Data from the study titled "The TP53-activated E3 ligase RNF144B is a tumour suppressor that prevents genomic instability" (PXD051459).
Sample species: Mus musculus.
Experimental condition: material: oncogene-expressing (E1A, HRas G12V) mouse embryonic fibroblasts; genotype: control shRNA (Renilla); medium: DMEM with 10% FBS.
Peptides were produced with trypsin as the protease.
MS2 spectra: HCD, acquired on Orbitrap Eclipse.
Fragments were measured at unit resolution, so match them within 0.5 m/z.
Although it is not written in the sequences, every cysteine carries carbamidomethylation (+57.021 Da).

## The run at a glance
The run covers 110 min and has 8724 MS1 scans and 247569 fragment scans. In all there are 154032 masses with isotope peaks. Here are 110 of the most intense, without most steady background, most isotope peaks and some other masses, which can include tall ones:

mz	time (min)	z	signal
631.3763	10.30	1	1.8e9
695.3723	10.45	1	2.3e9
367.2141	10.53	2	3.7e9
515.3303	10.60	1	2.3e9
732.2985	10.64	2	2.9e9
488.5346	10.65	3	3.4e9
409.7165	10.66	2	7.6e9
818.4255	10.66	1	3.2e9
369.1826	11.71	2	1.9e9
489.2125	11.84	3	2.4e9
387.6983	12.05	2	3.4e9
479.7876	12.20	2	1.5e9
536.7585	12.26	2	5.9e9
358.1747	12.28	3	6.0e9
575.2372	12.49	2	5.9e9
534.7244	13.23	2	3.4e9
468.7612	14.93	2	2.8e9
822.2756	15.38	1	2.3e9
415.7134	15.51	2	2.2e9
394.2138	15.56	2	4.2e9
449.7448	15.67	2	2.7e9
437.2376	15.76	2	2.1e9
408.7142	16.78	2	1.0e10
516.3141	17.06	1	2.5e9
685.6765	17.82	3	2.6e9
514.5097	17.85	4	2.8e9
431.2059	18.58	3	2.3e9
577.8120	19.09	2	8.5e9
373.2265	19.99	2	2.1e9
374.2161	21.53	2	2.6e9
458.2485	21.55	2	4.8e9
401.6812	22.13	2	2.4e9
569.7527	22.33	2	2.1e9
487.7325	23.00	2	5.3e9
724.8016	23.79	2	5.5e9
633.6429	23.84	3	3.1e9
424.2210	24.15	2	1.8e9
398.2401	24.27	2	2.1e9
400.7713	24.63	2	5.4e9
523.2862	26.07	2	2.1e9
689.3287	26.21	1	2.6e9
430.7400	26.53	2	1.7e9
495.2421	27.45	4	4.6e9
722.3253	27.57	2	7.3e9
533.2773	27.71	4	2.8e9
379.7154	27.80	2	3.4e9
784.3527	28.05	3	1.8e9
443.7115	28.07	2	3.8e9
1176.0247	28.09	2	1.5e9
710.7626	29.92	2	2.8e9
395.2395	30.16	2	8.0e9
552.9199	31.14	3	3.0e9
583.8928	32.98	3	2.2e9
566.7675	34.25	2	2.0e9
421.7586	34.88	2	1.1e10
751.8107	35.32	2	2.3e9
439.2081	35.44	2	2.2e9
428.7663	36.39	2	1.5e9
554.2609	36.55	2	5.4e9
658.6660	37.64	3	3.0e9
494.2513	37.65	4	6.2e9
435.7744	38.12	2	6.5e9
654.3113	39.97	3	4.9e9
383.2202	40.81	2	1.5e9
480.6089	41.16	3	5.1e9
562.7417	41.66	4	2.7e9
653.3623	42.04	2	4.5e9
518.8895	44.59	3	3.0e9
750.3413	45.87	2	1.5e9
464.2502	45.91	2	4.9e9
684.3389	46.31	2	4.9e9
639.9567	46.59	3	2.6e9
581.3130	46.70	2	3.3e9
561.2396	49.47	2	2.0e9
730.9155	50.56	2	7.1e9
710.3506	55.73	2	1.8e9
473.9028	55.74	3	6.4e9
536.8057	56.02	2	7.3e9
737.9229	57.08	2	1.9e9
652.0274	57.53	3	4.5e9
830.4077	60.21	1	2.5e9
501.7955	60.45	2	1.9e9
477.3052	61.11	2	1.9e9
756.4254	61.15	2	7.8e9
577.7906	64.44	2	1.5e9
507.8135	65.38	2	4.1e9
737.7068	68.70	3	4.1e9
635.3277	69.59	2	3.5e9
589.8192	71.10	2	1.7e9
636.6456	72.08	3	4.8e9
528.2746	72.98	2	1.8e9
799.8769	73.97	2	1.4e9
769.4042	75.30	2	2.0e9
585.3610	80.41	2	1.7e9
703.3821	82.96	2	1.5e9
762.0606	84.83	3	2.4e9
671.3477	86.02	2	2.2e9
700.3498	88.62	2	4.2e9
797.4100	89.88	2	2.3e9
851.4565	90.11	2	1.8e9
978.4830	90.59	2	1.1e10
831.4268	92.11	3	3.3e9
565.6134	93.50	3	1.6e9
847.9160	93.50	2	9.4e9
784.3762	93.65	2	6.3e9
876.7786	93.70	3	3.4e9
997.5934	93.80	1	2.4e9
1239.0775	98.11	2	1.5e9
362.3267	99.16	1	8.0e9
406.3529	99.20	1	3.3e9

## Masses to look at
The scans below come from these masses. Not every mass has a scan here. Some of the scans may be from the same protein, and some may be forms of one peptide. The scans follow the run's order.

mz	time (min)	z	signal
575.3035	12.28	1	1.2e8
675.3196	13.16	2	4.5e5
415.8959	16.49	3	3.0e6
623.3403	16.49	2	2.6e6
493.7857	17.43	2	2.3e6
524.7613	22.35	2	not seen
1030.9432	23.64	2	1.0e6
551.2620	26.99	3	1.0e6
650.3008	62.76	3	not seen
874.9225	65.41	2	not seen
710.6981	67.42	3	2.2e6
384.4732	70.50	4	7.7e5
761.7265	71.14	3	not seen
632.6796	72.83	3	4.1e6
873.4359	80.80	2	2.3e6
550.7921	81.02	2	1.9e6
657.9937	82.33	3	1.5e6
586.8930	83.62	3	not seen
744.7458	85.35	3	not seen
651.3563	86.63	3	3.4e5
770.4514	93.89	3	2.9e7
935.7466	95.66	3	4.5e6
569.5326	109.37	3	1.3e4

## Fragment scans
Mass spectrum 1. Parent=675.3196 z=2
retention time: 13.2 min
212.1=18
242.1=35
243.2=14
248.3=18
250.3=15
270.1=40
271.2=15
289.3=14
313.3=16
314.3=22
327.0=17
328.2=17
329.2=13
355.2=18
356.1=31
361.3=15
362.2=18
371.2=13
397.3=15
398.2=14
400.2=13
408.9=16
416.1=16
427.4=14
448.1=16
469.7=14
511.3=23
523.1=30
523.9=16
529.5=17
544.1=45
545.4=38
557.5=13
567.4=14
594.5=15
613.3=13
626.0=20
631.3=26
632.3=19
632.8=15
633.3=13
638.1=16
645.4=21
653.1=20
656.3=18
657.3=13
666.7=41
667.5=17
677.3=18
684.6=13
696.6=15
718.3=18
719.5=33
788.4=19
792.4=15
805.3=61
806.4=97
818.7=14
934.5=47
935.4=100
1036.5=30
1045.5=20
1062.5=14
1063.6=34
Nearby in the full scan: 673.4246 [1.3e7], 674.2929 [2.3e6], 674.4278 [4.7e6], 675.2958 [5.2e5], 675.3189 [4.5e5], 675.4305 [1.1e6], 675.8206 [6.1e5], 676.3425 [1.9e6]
Fragment assignments: 544.1: y5; 631.3: y6; 718.3: y7; 805.3: y8; 934.5: y9; 1062.5: y10; 416.1: b4; 545.4: b5; 719.5: b7; 806.4: b8; 613.3: y6-H2O; 1045.5: y10-NH3; 270.1: b3-H2O; 788.4: b8-H2O or y8-NH3; 666.7: precursor-H2O²⁺
Sequence: SSLQESSSPGQSR - high

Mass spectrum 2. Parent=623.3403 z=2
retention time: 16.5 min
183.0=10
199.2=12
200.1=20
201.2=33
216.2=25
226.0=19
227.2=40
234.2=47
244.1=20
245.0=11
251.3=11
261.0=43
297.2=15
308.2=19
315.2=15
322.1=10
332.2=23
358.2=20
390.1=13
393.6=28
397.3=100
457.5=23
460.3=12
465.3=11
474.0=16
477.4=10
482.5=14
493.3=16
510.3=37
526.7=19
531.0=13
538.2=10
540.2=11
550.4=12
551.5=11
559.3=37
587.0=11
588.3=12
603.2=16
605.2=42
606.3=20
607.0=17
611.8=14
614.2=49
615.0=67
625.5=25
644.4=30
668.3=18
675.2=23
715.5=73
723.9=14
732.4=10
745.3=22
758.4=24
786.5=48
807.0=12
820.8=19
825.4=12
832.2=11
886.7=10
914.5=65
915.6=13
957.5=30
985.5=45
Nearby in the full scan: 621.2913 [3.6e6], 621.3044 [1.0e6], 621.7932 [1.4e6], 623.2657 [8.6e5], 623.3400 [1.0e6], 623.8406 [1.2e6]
Fragment assignments: 261.0: y2; 332.2: y3; 460.3: y4; 715.5: y7; 465.3: y9²⁺; 644.4: b5; 786.5: b7; 914.5: b8; 985.5: b9; 244.1: y2-NH3; 315.2: y3-NH3; 614.2: precursor-H2O²⁺; 915.6: b8 iso1
Sequence: RCTLLAAQANK - high

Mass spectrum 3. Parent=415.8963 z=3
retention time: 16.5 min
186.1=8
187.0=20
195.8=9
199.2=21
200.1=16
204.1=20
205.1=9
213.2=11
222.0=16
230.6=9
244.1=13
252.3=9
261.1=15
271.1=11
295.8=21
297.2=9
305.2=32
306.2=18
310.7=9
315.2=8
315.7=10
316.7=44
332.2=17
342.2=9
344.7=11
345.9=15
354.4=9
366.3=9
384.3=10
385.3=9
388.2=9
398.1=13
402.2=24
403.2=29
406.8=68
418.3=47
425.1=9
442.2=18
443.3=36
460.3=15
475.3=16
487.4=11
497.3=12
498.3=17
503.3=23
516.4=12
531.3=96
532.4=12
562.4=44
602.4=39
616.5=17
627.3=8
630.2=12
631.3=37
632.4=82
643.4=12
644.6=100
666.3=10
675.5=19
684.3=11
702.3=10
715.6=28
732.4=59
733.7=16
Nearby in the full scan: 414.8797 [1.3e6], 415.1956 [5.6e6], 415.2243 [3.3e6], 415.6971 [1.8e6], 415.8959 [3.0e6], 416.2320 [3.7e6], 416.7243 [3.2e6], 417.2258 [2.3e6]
The same neutral mass as scan 2, in a different charge state and at about the same time. The peaks in common include that scan's b5, y2, y3 and y4.
Fragment assignments: 261.1: y2; 332.2: y3; 460.3: y4; 602.4: y6; 418.3: b3; 644.6: b5; 531.3: b4 or y5; 715.6: y7 or b6
Sequence: RCTLLAAQANK - high

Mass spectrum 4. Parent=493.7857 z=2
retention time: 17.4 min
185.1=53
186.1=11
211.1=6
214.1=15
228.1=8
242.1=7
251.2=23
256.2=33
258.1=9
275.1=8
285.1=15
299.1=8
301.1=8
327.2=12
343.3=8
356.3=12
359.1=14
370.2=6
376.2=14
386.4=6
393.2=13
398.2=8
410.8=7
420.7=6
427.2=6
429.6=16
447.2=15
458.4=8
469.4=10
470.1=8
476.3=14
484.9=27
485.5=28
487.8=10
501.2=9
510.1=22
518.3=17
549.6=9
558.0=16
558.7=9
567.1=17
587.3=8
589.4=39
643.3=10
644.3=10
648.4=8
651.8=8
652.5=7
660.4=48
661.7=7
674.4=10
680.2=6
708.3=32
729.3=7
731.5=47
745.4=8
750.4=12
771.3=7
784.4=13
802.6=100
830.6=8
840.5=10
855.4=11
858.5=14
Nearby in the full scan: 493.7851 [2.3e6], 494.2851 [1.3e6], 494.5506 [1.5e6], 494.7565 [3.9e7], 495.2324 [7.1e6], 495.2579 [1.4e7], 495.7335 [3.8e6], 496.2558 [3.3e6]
Fragment assignments: 275.1: y2; 376.2: y3; 447.2: y4; 518.3: y5; 589.4: y6; 660.4: y7; 731.5: y8; 802.6: y9; 458.4: y10²⁺; 185.1: b2; 256.2: b3; 327.2: b4; 398.2: b5; 469.4: b6; 840.5: b10; 258.1: y2-NH3; 359.1: y3-NH3; 228.1: a3; 370.2: a5; 484.9: precursor-H2O²⁺
Sequence: ALAAAAAATQK - high

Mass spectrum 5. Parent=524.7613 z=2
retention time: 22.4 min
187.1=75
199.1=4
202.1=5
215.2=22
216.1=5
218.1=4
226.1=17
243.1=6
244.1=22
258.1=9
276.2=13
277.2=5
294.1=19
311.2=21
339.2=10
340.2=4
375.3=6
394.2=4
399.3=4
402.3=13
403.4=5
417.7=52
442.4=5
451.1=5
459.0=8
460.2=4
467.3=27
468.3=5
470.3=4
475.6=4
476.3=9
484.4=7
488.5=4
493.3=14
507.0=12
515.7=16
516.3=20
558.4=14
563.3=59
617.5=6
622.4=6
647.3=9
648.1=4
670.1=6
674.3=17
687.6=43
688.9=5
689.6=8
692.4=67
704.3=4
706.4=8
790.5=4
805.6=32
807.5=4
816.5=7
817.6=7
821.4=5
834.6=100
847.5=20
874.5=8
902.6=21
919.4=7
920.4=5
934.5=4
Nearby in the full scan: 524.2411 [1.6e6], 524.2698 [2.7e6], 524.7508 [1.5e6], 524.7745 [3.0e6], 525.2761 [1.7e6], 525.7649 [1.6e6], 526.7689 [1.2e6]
Fragment assignments: 276.2: y2; 375.3: y3; 476.3: y4; 563.3: y5; 692.4: y6; 805.6: y7; 244.1: b2; 674.3: b6; 258.1: y2-H2O; 226.1: b2-H2O; 339.2: b3-H2O; 515.7: precursor-H2O²⁺
Sequence: ENIESTVEK - high

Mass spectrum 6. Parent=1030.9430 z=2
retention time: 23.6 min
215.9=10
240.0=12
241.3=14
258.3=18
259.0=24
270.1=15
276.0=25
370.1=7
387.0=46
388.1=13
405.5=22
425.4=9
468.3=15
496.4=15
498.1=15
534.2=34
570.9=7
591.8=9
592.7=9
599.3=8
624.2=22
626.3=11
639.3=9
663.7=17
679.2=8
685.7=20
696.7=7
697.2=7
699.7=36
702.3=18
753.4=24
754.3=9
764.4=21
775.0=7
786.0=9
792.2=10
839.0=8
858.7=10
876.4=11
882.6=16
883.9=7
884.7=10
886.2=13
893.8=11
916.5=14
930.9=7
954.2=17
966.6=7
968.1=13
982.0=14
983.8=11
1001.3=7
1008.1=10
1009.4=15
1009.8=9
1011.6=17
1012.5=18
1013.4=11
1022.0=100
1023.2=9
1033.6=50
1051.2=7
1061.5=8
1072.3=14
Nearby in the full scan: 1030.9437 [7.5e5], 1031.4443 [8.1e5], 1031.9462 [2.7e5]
Fragment assignments: 276.0: y2; 405.5: y3; 534.2: y4; 792.2: y6; 270.1: b2; 496.4: b4; 624.2: b5; 753.4: b6; 882.6: b7; 1011.6: b8; 570.9: b9²⁺; 699.7: b11²⁺; 258.3: y2-H2O; 839.0: y13-H2O²⁺; 468.3: a4; 1022.0: precursor-H2O²⁺; 754.3: b6 iso1
Sequence: RLPEQEEEEEEEEEEK - high

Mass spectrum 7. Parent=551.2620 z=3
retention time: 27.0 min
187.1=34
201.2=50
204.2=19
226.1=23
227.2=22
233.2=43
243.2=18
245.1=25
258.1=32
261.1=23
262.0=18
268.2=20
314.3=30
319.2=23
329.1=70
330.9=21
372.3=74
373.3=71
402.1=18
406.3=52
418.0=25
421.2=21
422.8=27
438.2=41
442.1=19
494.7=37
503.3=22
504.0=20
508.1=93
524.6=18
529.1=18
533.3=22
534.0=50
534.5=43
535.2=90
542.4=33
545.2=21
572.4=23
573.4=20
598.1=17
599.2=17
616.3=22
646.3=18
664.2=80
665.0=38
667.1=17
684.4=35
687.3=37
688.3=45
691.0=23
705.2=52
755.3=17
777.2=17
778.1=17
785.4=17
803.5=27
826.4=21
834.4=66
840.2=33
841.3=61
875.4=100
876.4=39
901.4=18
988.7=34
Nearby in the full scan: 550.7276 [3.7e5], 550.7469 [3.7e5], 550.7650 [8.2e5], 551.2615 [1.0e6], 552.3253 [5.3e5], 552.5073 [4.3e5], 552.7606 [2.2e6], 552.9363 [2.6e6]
Fragment assignments: 319.2: y3; 406.3: y4; 535.2: y5; 268.2: y5²⁺; 664.2: y6; 777.2: y7; 834.4: y8; 705.2: b7; 875.4: b9; 438.2: b9²⁺; 494.7: b10²⁺; 245.1: y2-NH3; 646.3: y6-H2O; 533.3: a5; 876.4: b9 iso1
Sequence: RMEGSGSLGLEESGSR - high

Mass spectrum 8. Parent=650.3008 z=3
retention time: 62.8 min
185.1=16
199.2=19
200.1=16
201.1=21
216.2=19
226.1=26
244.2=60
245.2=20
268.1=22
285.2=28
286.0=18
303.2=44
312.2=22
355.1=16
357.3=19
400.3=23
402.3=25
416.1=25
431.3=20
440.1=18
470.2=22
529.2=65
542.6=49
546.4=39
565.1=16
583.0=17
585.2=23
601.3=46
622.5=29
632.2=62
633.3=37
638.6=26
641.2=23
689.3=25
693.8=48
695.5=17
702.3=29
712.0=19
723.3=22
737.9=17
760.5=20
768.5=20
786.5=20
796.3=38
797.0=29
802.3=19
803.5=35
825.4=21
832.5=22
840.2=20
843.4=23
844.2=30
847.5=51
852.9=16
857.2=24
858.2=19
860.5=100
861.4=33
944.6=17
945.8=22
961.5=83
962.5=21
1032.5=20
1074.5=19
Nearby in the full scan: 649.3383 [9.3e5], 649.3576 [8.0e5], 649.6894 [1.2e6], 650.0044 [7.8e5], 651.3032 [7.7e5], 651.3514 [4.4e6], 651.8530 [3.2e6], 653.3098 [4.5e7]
Fragment assignments: 303.2: y2; 416.1: y3; 529.2: y4; 689.3: y5; 803.5: y6; 402.3: y6²⁺; 860.5: y7; 961.5: y8; 737.9: y13²⁺; 546.4: b6; 857.2: b9; 285.2: y2-H2O; 944.6: y8-NH3; 786.5: y6-NH3 or y14-H2O²⁺; 861.4: y7 iso1; 962.5: y8 iso1
Sequence: GSNTDAPDVMTGNCLLQR - high

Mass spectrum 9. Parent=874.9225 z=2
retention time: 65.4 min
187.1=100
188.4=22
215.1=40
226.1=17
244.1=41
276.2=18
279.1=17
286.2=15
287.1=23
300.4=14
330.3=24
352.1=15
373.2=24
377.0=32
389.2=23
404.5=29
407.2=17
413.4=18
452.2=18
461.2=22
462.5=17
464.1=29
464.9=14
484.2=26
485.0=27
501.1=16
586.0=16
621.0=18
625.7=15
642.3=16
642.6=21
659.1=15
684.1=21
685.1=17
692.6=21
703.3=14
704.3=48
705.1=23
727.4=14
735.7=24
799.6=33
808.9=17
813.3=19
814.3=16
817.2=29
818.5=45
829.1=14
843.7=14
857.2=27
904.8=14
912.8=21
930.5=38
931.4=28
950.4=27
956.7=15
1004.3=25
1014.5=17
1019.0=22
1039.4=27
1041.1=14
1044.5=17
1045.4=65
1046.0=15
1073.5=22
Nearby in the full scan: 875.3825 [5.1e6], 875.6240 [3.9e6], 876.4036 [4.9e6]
Fragment assignments: 244.1: y2; 461.2: y4; 817.2: y7; 930.5: y8; 215.1: b2; 818.5: b7; 226.1: y2-H2O; 187.1: a2; 704.3: y6 or b6; 1044.5: y9 or b9
Sequence: TISECLNLINEGCPK via the M+1 peak - high

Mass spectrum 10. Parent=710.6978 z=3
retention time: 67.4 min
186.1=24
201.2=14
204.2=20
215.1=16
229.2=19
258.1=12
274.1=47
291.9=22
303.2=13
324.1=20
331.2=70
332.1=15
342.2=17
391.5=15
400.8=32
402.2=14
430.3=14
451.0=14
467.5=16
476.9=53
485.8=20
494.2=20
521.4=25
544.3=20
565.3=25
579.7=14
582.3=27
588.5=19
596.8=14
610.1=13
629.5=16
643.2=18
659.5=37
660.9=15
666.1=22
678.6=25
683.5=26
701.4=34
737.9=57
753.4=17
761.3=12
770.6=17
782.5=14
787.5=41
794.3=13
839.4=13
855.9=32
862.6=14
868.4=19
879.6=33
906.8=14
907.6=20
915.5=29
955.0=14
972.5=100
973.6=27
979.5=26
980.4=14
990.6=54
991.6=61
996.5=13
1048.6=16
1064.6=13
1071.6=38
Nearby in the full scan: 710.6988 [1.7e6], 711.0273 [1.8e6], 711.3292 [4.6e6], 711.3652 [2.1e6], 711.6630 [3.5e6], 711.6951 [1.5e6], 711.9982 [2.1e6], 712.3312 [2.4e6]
Fragment assignments: 274.1: y2; 544.3: y5; 659.5: y6; 787.5: y7; 915.5: y8; 972.5: y9; 1071.6: y10; 666.1: y13²⁺; 258.1: b2; 430.3: b4; 701.4: b7; 400.8: b8²⁺; 879.6: b18²⁺; 342.2: b3-NH3; 782.5: b8-H2O; 485.8: b10-H2O²⁺; 521.4: b11-H2O²⁺; 331.2: a3; 402.2: a4; 973.6: y9 iso1
Sequence: QETAASLVTSAVGQQN[+0.9840]GNVVR - high

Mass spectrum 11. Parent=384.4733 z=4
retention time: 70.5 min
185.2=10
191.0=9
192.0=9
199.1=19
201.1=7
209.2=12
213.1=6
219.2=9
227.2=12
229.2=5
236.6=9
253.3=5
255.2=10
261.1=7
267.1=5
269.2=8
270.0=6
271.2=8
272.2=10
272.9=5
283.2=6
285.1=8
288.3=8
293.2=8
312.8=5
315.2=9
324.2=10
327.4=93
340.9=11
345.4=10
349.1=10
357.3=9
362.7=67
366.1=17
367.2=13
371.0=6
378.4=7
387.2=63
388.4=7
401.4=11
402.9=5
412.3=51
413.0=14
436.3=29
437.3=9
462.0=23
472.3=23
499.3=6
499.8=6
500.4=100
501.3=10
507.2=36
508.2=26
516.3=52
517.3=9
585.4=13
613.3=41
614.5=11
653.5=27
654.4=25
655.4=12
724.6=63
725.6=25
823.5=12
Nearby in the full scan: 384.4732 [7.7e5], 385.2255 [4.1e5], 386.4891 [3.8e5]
Fragment assignments: 288.3: y2; 401.4: y3; 201.1: y3²⁺; 516.3: y4; 653.5: y5; 327.4: y5²⁺; 724.6: y6; 362.7: y6²⁺; 823.5: y7; 412.3: y7²⁺; 462.0: y8²⁺; 272.2: b2; 387.2: b3; 500.4: b4; 613.3: b5; 271.2: y2-NH3; 499.3: y4-NH3; 472.3: a4; 585.4: a5; 388.4: b3 iso1; 501.3: b4 iso1; 517.3: y4 iso1; 725.6: y6 iso1
Sequence: DRDLLVVAHDLIR - high

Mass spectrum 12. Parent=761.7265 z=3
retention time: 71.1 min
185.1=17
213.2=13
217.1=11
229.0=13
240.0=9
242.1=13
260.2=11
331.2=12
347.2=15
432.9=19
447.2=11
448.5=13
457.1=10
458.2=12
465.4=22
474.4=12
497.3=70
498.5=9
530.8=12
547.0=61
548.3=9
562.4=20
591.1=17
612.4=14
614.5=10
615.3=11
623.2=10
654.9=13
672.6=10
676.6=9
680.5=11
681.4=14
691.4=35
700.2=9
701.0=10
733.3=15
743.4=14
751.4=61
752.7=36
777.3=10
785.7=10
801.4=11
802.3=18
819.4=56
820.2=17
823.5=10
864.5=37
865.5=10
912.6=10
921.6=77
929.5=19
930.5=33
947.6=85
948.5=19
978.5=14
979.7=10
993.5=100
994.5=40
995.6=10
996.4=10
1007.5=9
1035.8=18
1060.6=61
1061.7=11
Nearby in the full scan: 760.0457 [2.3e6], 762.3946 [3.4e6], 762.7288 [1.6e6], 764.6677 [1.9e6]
Fragment assignments: 260.2: y2; 347.2: y3; 562.4: y5; 691.4: y6; 819.4: y7; 947.6: y8; 474.4: y8²⁺; 1060.6: y9; 680.5: b7; 751.4: b8; 864.5: b9; 432.9: b9²⁺; 993.5: b10; 497.3: b10²⁺; 547.0: b11²⁺; 612.4: b12²⁺; 929.5: y8-H2O; 733.3: b8-H2O or b14²⁺; 802.3: y14²⁺ or y7-NH3; 820.2: y7 iso1; 865.5: b9 iso1; 948.5: y8 iso1; 994.5: b10 iso1; 1061.7: y9 iso1
Sequence: VGHLSEGAIEVMIQQENTSIK - high

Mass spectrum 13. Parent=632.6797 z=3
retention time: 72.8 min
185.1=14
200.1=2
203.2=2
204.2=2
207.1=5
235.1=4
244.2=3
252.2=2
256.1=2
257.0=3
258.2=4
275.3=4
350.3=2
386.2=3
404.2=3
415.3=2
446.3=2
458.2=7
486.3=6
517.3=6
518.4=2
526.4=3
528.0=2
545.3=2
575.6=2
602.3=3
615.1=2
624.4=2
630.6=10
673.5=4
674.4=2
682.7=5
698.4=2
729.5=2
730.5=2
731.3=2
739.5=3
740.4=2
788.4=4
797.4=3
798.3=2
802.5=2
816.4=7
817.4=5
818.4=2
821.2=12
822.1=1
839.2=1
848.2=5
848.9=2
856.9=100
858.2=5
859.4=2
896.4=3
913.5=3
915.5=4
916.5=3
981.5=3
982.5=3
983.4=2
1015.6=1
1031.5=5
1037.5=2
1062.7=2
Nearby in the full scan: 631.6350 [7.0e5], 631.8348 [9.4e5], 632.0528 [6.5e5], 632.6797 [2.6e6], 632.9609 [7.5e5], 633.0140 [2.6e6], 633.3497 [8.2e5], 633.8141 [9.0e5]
Fragment assignments: 275.3: y2; 404.2: y3; 517.3: y4; 630.6: y5; 729.5: y6; 816.4: y7; 915.5: y8; 821.2: y14²⁺; 856.9: y15²⁺; 185.1: b2; 981.5: b9; 258.2: y2-NH3; 386.2: y3-H2O; 518.4: y4 iso1; 982.5: b9 iso1
Sequence: AIAYNHPDVVSVILEQK - high

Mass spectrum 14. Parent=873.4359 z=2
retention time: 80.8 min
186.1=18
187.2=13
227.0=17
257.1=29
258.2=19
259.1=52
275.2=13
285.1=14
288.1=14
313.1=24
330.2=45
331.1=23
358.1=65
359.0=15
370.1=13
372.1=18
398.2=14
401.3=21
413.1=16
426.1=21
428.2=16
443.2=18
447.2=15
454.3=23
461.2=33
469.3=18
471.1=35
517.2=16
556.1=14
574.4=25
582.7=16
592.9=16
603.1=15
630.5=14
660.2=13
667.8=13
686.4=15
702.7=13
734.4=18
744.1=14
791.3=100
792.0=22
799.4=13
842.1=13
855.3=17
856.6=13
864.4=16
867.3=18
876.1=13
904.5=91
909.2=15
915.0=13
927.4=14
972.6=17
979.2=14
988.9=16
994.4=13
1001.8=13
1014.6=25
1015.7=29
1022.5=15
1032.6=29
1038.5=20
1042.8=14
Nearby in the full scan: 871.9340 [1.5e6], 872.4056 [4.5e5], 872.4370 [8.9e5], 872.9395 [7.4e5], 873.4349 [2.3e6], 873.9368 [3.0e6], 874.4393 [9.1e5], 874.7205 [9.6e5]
Fragment assignments: 275.2: y2; 461.2: y3; 574.4: y4; 734.4: y5; 791.3: y6; 904.5: y7; 1032.6: y8; 259.1: b3; 358.1: b4; 471.1: b5; 257.1: y2-H2O; 454.3: b5-NH3; 330.2: a4; 443.2: a5 or y3-H2O; 864.4: precursor-H2O²⁺; 359.0: b4 iso1
Sequence: GSNVLDQQLGCLWQK - high

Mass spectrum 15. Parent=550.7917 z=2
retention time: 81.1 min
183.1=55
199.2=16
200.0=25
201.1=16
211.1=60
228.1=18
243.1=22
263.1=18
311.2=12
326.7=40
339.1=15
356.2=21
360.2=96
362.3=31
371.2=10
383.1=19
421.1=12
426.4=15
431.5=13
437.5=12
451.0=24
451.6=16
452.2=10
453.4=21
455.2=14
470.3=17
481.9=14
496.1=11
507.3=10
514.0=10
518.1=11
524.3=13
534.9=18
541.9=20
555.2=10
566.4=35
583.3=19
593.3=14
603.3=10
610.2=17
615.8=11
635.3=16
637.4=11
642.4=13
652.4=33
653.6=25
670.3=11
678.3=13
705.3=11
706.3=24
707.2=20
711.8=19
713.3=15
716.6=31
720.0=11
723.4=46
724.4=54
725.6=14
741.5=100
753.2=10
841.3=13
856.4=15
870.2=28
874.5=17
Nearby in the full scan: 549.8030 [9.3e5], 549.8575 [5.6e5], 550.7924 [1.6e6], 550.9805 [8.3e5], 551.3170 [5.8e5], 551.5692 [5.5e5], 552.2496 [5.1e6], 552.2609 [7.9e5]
Fragment assignments: 263.1: y2; 360.2: y3; 518.1: y5; 243.1: b2; 356.2: b3; 470.3: b4; 583.3: b5; 670.3: b6; 741.5: b7; 339.1: b3-NH3; 452.2: b4-H2O; 652.4: b6-H2O; 723.4: b7-H2O; 724.4: b7-NH3; 541.9: precursor-H2O²⁺; 725.6: b7-NH3 iso1
Sequence: QNINLSAPIM - high

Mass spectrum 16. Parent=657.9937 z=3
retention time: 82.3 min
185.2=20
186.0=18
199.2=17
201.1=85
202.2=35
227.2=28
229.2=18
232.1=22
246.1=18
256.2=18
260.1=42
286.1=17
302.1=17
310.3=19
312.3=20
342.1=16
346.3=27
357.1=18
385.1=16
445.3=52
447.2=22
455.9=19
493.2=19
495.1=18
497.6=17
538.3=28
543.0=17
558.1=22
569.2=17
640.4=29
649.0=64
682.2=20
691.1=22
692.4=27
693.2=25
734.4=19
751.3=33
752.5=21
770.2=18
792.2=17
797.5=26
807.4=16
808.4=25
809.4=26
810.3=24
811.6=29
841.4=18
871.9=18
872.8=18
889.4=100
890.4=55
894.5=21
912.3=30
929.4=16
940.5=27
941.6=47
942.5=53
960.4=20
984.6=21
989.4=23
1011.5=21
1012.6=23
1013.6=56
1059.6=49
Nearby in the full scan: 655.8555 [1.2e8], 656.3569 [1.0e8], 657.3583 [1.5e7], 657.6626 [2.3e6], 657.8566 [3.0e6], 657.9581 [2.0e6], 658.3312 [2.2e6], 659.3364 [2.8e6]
Fragment assignments: 246.1: y2; 792.2: y7; 889.4: y8; 445.3: y8²⁺; 960.4: y9; 808.4: y15²⁺; 260.1: b2; 357.1: b3; 569.2: b5; 797.5: b7; 1011.5: b9; 232.1: a2; 890.4: y8 iso1
Sequence: VCPVLIDLTAPDSNDDVK via the M+1 peak - fairly high

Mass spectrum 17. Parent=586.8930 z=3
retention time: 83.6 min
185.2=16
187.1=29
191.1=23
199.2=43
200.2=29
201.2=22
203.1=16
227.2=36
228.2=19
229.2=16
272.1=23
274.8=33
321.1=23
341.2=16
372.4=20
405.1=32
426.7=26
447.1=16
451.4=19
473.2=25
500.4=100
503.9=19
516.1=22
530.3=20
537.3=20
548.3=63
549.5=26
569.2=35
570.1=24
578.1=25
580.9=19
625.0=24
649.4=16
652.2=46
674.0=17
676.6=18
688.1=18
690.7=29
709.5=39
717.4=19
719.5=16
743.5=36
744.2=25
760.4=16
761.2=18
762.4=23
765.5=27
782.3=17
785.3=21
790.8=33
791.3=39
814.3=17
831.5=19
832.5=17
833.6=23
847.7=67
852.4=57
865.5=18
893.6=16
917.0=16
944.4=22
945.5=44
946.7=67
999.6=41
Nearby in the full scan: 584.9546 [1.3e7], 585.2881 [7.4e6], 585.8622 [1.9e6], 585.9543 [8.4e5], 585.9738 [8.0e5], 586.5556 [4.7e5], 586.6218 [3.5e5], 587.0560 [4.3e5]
Fragment assignments: no assignments
Sequence: not identified

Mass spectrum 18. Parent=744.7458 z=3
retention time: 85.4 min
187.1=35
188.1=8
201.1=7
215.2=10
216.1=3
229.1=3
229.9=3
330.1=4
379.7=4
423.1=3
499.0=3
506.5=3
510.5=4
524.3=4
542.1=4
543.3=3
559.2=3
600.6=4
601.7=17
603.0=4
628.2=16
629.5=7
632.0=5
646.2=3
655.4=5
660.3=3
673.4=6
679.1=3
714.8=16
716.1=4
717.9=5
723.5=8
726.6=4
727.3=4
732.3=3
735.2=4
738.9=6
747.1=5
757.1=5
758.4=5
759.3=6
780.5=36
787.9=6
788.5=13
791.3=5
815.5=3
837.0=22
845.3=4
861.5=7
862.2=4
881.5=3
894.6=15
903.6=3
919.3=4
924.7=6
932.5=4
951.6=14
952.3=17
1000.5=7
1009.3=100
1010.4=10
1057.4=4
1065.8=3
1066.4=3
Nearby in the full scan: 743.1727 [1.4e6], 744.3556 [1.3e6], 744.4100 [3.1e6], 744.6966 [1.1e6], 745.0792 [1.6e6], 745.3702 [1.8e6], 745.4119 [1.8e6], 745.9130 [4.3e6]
Fragment assignments: 788.5: y7; 1009.3: y18²⁺; 1065.8: y19²⁺; 215.2: b2; 601.7: b5; 714.8: b6; 679.1: b12²⁺; 837.0: b15²⁺; 187.1: a2 or y3²⁺
Sequence: TIKEELATRLNSSQTADLLK via the M+1 peak - high

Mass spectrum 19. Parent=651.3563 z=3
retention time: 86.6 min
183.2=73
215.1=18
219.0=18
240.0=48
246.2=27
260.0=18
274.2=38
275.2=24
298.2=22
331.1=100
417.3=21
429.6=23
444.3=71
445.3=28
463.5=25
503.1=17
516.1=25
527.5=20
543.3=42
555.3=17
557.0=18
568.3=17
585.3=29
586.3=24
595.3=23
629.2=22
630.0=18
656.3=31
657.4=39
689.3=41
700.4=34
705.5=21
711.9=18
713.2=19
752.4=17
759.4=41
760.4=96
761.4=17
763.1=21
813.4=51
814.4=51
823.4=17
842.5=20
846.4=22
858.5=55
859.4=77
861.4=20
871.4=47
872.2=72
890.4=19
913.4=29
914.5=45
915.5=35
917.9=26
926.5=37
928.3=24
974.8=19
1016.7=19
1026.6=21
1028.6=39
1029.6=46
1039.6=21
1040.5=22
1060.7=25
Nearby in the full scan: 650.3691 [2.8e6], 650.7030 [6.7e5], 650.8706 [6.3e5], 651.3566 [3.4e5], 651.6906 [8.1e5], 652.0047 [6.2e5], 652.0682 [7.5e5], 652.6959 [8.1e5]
Fragment assignments: 260.0: y2; 700.4: y6; 813.4: y7; 926.5: y8; 1039.6: y9; 871.4: y16²⁺; 298.2: b3; 656.3: b7; 913.4: b9; 1026.6: b10; 183.2: a2; 585.3: y5 or b6
Sequence: PISMVGAEQLLLDTHSLK - high

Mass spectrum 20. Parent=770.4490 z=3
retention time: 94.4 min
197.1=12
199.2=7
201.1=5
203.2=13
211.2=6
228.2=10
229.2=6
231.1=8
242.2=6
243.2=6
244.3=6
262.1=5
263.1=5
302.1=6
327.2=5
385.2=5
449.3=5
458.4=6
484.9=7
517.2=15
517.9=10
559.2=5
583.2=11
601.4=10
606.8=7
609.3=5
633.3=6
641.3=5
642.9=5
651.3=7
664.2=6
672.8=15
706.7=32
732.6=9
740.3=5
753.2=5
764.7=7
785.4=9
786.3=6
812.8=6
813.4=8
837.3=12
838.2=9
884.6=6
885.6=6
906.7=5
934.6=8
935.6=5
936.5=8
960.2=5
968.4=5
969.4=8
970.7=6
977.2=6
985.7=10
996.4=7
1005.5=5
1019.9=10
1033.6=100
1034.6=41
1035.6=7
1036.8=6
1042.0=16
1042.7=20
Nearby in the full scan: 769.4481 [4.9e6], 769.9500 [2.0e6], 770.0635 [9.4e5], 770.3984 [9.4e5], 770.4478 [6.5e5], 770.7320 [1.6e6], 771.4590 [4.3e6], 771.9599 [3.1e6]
Fragment assignments: no assignments
Sequence: no peptide assigned

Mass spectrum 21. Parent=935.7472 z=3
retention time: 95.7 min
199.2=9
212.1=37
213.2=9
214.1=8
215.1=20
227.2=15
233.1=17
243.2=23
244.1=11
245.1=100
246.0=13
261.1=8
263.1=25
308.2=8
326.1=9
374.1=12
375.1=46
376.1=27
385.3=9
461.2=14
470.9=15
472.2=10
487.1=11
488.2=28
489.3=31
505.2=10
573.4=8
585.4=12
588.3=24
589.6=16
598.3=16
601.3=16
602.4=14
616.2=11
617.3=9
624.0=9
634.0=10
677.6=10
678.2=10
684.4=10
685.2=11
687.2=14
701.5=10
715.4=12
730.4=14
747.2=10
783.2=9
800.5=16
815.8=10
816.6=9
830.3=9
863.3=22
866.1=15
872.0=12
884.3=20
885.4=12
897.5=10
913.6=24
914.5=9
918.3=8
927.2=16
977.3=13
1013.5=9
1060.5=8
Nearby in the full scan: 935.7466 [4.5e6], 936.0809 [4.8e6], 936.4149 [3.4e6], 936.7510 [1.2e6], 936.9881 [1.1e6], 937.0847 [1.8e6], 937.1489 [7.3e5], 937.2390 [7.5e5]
Fragment assignments: 263.1: y2; 376.1: y3; 489.3: y4; 863.3: y7; 977.3: y8; 505.2: b6; 884.3: b9; 677.6: b13²⁺; 815.8: b15²⁺; 245.1: y2-H2O; 487.1: b6-H2O; 616.2: b7-H2O; 885.4: b9 iso1
Sequence: GSSEGSESYEEDPYLVVNPNYLLED - fairly high

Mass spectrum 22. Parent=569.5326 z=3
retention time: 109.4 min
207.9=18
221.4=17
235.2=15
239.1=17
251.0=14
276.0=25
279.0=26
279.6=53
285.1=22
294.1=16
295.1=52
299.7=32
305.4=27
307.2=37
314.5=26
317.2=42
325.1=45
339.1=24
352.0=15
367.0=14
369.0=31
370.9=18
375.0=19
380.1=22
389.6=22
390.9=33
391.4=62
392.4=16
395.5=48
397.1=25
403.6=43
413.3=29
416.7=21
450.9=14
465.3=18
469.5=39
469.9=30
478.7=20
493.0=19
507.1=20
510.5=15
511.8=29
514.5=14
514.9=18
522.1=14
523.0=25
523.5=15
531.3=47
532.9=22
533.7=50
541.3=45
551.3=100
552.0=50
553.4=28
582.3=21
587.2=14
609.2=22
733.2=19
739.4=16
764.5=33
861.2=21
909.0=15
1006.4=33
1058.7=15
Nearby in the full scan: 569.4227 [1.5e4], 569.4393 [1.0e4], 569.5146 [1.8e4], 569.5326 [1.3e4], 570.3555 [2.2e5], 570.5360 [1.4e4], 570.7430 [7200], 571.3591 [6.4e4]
Fragment assignments: no assignments
Sequence: none found

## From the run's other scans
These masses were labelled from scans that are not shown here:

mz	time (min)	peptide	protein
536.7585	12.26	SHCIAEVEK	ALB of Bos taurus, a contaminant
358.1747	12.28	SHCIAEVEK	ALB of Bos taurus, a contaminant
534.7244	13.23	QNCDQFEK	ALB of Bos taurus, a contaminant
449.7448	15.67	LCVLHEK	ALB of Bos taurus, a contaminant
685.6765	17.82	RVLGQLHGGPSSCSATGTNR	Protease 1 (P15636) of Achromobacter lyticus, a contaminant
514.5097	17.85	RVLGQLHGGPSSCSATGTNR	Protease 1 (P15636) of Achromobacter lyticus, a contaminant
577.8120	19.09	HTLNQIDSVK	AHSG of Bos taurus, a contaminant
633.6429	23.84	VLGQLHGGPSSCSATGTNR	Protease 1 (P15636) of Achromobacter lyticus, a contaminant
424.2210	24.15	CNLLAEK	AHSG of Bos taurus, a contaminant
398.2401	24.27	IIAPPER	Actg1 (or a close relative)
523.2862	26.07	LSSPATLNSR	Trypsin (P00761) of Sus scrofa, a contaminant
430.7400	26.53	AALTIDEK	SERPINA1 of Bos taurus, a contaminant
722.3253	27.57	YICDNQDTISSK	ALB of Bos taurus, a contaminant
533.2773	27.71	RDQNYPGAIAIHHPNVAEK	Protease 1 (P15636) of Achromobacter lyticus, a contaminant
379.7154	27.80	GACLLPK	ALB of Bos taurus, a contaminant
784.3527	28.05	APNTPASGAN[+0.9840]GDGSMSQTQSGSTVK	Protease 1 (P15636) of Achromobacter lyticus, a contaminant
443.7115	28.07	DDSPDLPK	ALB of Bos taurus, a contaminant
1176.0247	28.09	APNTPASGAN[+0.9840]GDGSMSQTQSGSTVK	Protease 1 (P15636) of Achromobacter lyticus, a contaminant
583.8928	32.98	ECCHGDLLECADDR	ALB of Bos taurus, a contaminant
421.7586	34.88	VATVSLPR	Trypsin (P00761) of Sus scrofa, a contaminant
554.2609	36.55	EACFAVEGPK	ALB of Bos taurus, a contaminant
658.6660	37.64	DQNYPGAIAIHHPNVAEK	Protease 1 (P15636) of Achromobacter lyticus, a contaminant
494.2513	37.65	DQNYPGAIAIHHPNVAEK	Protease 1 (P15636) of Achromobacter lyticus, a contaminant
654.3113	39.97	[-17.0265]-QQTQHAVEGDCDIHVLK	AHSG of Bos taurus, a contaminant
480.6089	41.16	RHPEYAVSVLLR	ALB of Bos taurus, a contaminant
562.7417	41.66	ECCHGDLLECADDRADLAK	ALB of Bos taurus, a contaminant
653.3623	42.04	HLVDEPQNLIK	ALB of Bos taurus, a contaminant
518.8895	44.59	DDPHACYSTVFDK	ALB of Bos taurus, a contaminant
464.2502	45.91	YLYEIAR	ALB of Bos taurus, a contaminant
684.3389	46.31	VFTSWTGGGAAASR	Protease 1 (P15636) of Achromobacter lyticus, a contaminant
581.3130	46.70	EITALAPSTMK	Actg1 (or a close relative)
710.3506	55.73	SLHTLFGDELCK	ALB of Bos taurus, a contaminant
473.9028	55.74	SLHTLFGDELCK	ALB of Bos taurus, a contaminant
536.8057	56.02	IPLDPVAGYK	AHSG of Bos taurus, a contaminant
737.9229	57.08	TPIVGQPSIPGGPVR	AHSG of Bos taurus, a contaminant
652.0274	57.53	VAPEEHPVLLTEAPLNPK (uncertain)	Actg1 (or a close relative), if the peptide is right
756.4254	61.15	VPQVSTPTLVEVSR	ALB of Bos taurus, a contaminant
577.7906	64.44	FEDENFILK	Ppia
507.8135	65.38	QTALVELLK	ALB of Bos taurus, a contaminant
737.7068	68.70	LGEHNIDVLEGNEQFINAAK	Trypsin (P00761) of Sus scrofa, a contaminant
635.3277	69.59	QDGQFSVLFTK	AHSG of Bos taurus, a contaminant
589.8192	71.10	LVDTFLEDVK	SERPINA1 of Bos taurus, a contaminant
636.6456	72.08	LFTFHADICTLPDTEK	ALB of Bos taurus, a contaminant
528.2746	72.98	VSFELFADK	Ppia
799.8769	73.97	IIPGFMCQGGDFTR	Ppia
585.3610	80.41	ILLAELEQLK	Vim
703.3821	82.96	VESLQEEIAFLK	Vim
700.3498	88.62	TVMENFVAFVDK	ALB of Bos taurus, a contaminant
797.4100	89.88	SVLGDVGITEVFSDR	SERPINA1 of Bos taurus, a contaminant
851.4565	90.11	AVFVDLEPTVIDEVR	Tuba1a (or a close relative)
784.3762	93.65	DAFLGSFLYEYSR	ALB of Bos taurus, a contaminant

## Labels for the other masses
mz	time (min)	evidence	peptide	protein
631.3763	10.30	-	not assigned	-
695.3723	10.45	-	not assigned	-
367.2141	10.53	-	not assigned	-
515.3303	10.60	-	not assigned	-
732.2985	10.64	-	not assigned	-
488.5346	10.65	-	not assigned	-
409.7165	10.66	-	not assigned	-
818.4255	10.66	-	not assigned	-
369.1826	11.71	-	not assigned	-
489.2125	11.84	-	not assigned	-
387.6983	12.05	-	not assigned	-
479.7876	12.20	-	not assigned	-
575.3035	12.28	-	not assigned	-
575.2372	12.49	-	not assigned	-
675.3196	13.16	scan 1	SSLQESSSPGQSR	Tmf1
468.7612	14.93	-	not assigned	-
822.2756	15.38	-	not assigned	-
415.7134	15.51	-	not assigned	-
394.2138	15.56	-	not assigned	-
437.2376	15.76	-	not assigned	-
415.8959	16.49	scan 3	RCTLLAAQANK	Ankfy1
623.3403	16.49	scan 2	RCTLLAAQANK	Ankfy1
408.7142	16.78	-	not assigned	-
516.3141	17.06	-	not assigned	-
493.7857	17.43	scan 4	ALAAAAAATQK	Hcfc1
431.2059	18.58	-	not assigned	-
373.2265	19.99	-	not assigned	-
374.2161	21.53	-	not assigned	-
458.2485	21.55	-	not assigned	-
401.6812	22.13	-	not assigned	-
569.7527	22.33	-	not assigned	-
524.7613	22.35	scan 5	ENIESTVEK	Ckap2
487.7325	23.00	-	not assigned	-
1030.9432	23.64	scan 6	RLPEQEEEEEEEEEEK	Ppm1f
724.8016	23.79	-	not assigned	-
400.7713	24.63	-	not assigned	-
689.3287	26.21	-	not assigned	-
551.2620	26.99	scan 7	RMEGSGSLGLEESGSR	Ppp1r8
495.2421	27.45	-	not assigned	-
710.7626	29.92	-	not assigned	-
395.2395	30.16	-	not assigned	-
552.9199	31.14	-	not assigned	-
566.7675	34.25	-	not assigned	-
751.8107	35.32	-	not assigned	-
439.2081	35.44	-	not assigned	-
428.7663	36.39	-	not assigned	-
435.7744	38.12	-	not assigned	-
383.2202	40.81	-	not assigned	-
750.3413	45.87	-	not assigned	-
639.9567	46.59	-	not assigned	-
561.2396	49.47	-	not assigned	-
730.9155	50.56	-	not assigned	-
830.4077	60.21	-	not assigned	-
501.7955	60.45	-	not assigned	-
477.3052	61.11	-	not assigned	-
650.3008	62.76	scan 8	GSNTDAPDVMTGNCLLQR	Ankfy1
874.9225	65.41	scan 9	TISECLNLINEGCPK via the M+1 peak	Ckap2
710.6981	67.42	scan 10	QETAASLVTSAVGQQN[+0.9840]GNVVR	Hcfc1
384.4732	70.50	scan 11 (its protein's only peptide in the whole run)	DRDLLVVAHDLIR	Fam118a (rests on one peptide)
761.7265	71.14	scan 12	VGHLSEGAIEVMIQQENTSIK	Rpa1
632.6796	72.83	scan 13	AIAYNHPDVVSVILEQK	Ankfy1
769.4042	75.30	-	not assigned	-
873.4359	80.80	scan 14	GSNVLDQQLGCLWQK	Wdr1
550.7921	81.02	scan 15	QNINLSAPIM	Mcm6
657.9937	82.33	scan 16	VCPVLIDLTAPDSNDDVK via the M+1 peak	Ppp4r1
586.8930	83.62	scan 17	not assigned	-
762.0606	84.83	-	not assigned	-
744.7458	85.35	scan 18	TIKEELATRLNSSQTADLLK via the M+1 peak	Tmf1
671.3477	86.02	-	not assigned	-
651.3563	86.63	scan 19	PISMVGAEQLLLDTHSLK	Vps53
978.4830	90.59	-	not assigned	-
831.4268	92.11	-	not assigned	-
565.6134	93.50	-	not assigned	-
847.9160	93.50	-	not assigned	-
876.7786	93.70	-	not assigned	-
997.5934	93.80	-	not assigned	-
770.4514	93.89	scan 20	not assigned	-
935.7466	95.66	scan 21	GSSEGSESYEEDPYLVVNPNYLLED	Mcm6
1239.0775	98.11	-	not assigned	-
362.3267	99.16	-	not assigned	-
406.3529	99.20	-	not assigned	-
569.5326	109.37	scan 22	not assigned	-

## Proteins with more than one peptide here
- Scans 1 and 18: 2 peptides of TATA element modulatory factor (Tmf1, B9EKI3). These scans cover residues 131-143 and 528-547 of its 1091 residues.
- Scans 2, 3, 8 and 13: 3 peptides of Rabankyrin-5 (Ankfy1, Q810B6). These scans cover residues 33-43, 447-464 and 550-566 of its 1169 residues.
- Scans 4 and 10: 2 peptides of Host cell factor 1 (Hcfc1, Q61191). These scans cover residues 548-558 and 1053-1073 of its 2045 residues.
- Scans 5 and 9: 2 peptides of Cytoskeleton-associated protein 2 (Ckap2, Q3V1H1). These scans cover residues 92-100 and 415-429 of its 664 residues.
- Scans 15 and 21: 2 peptides of DNA replication licensing factor MCM6 (Mcm6, P97311). These scans cover residues 518-527 and 797-821 of its 821 residues.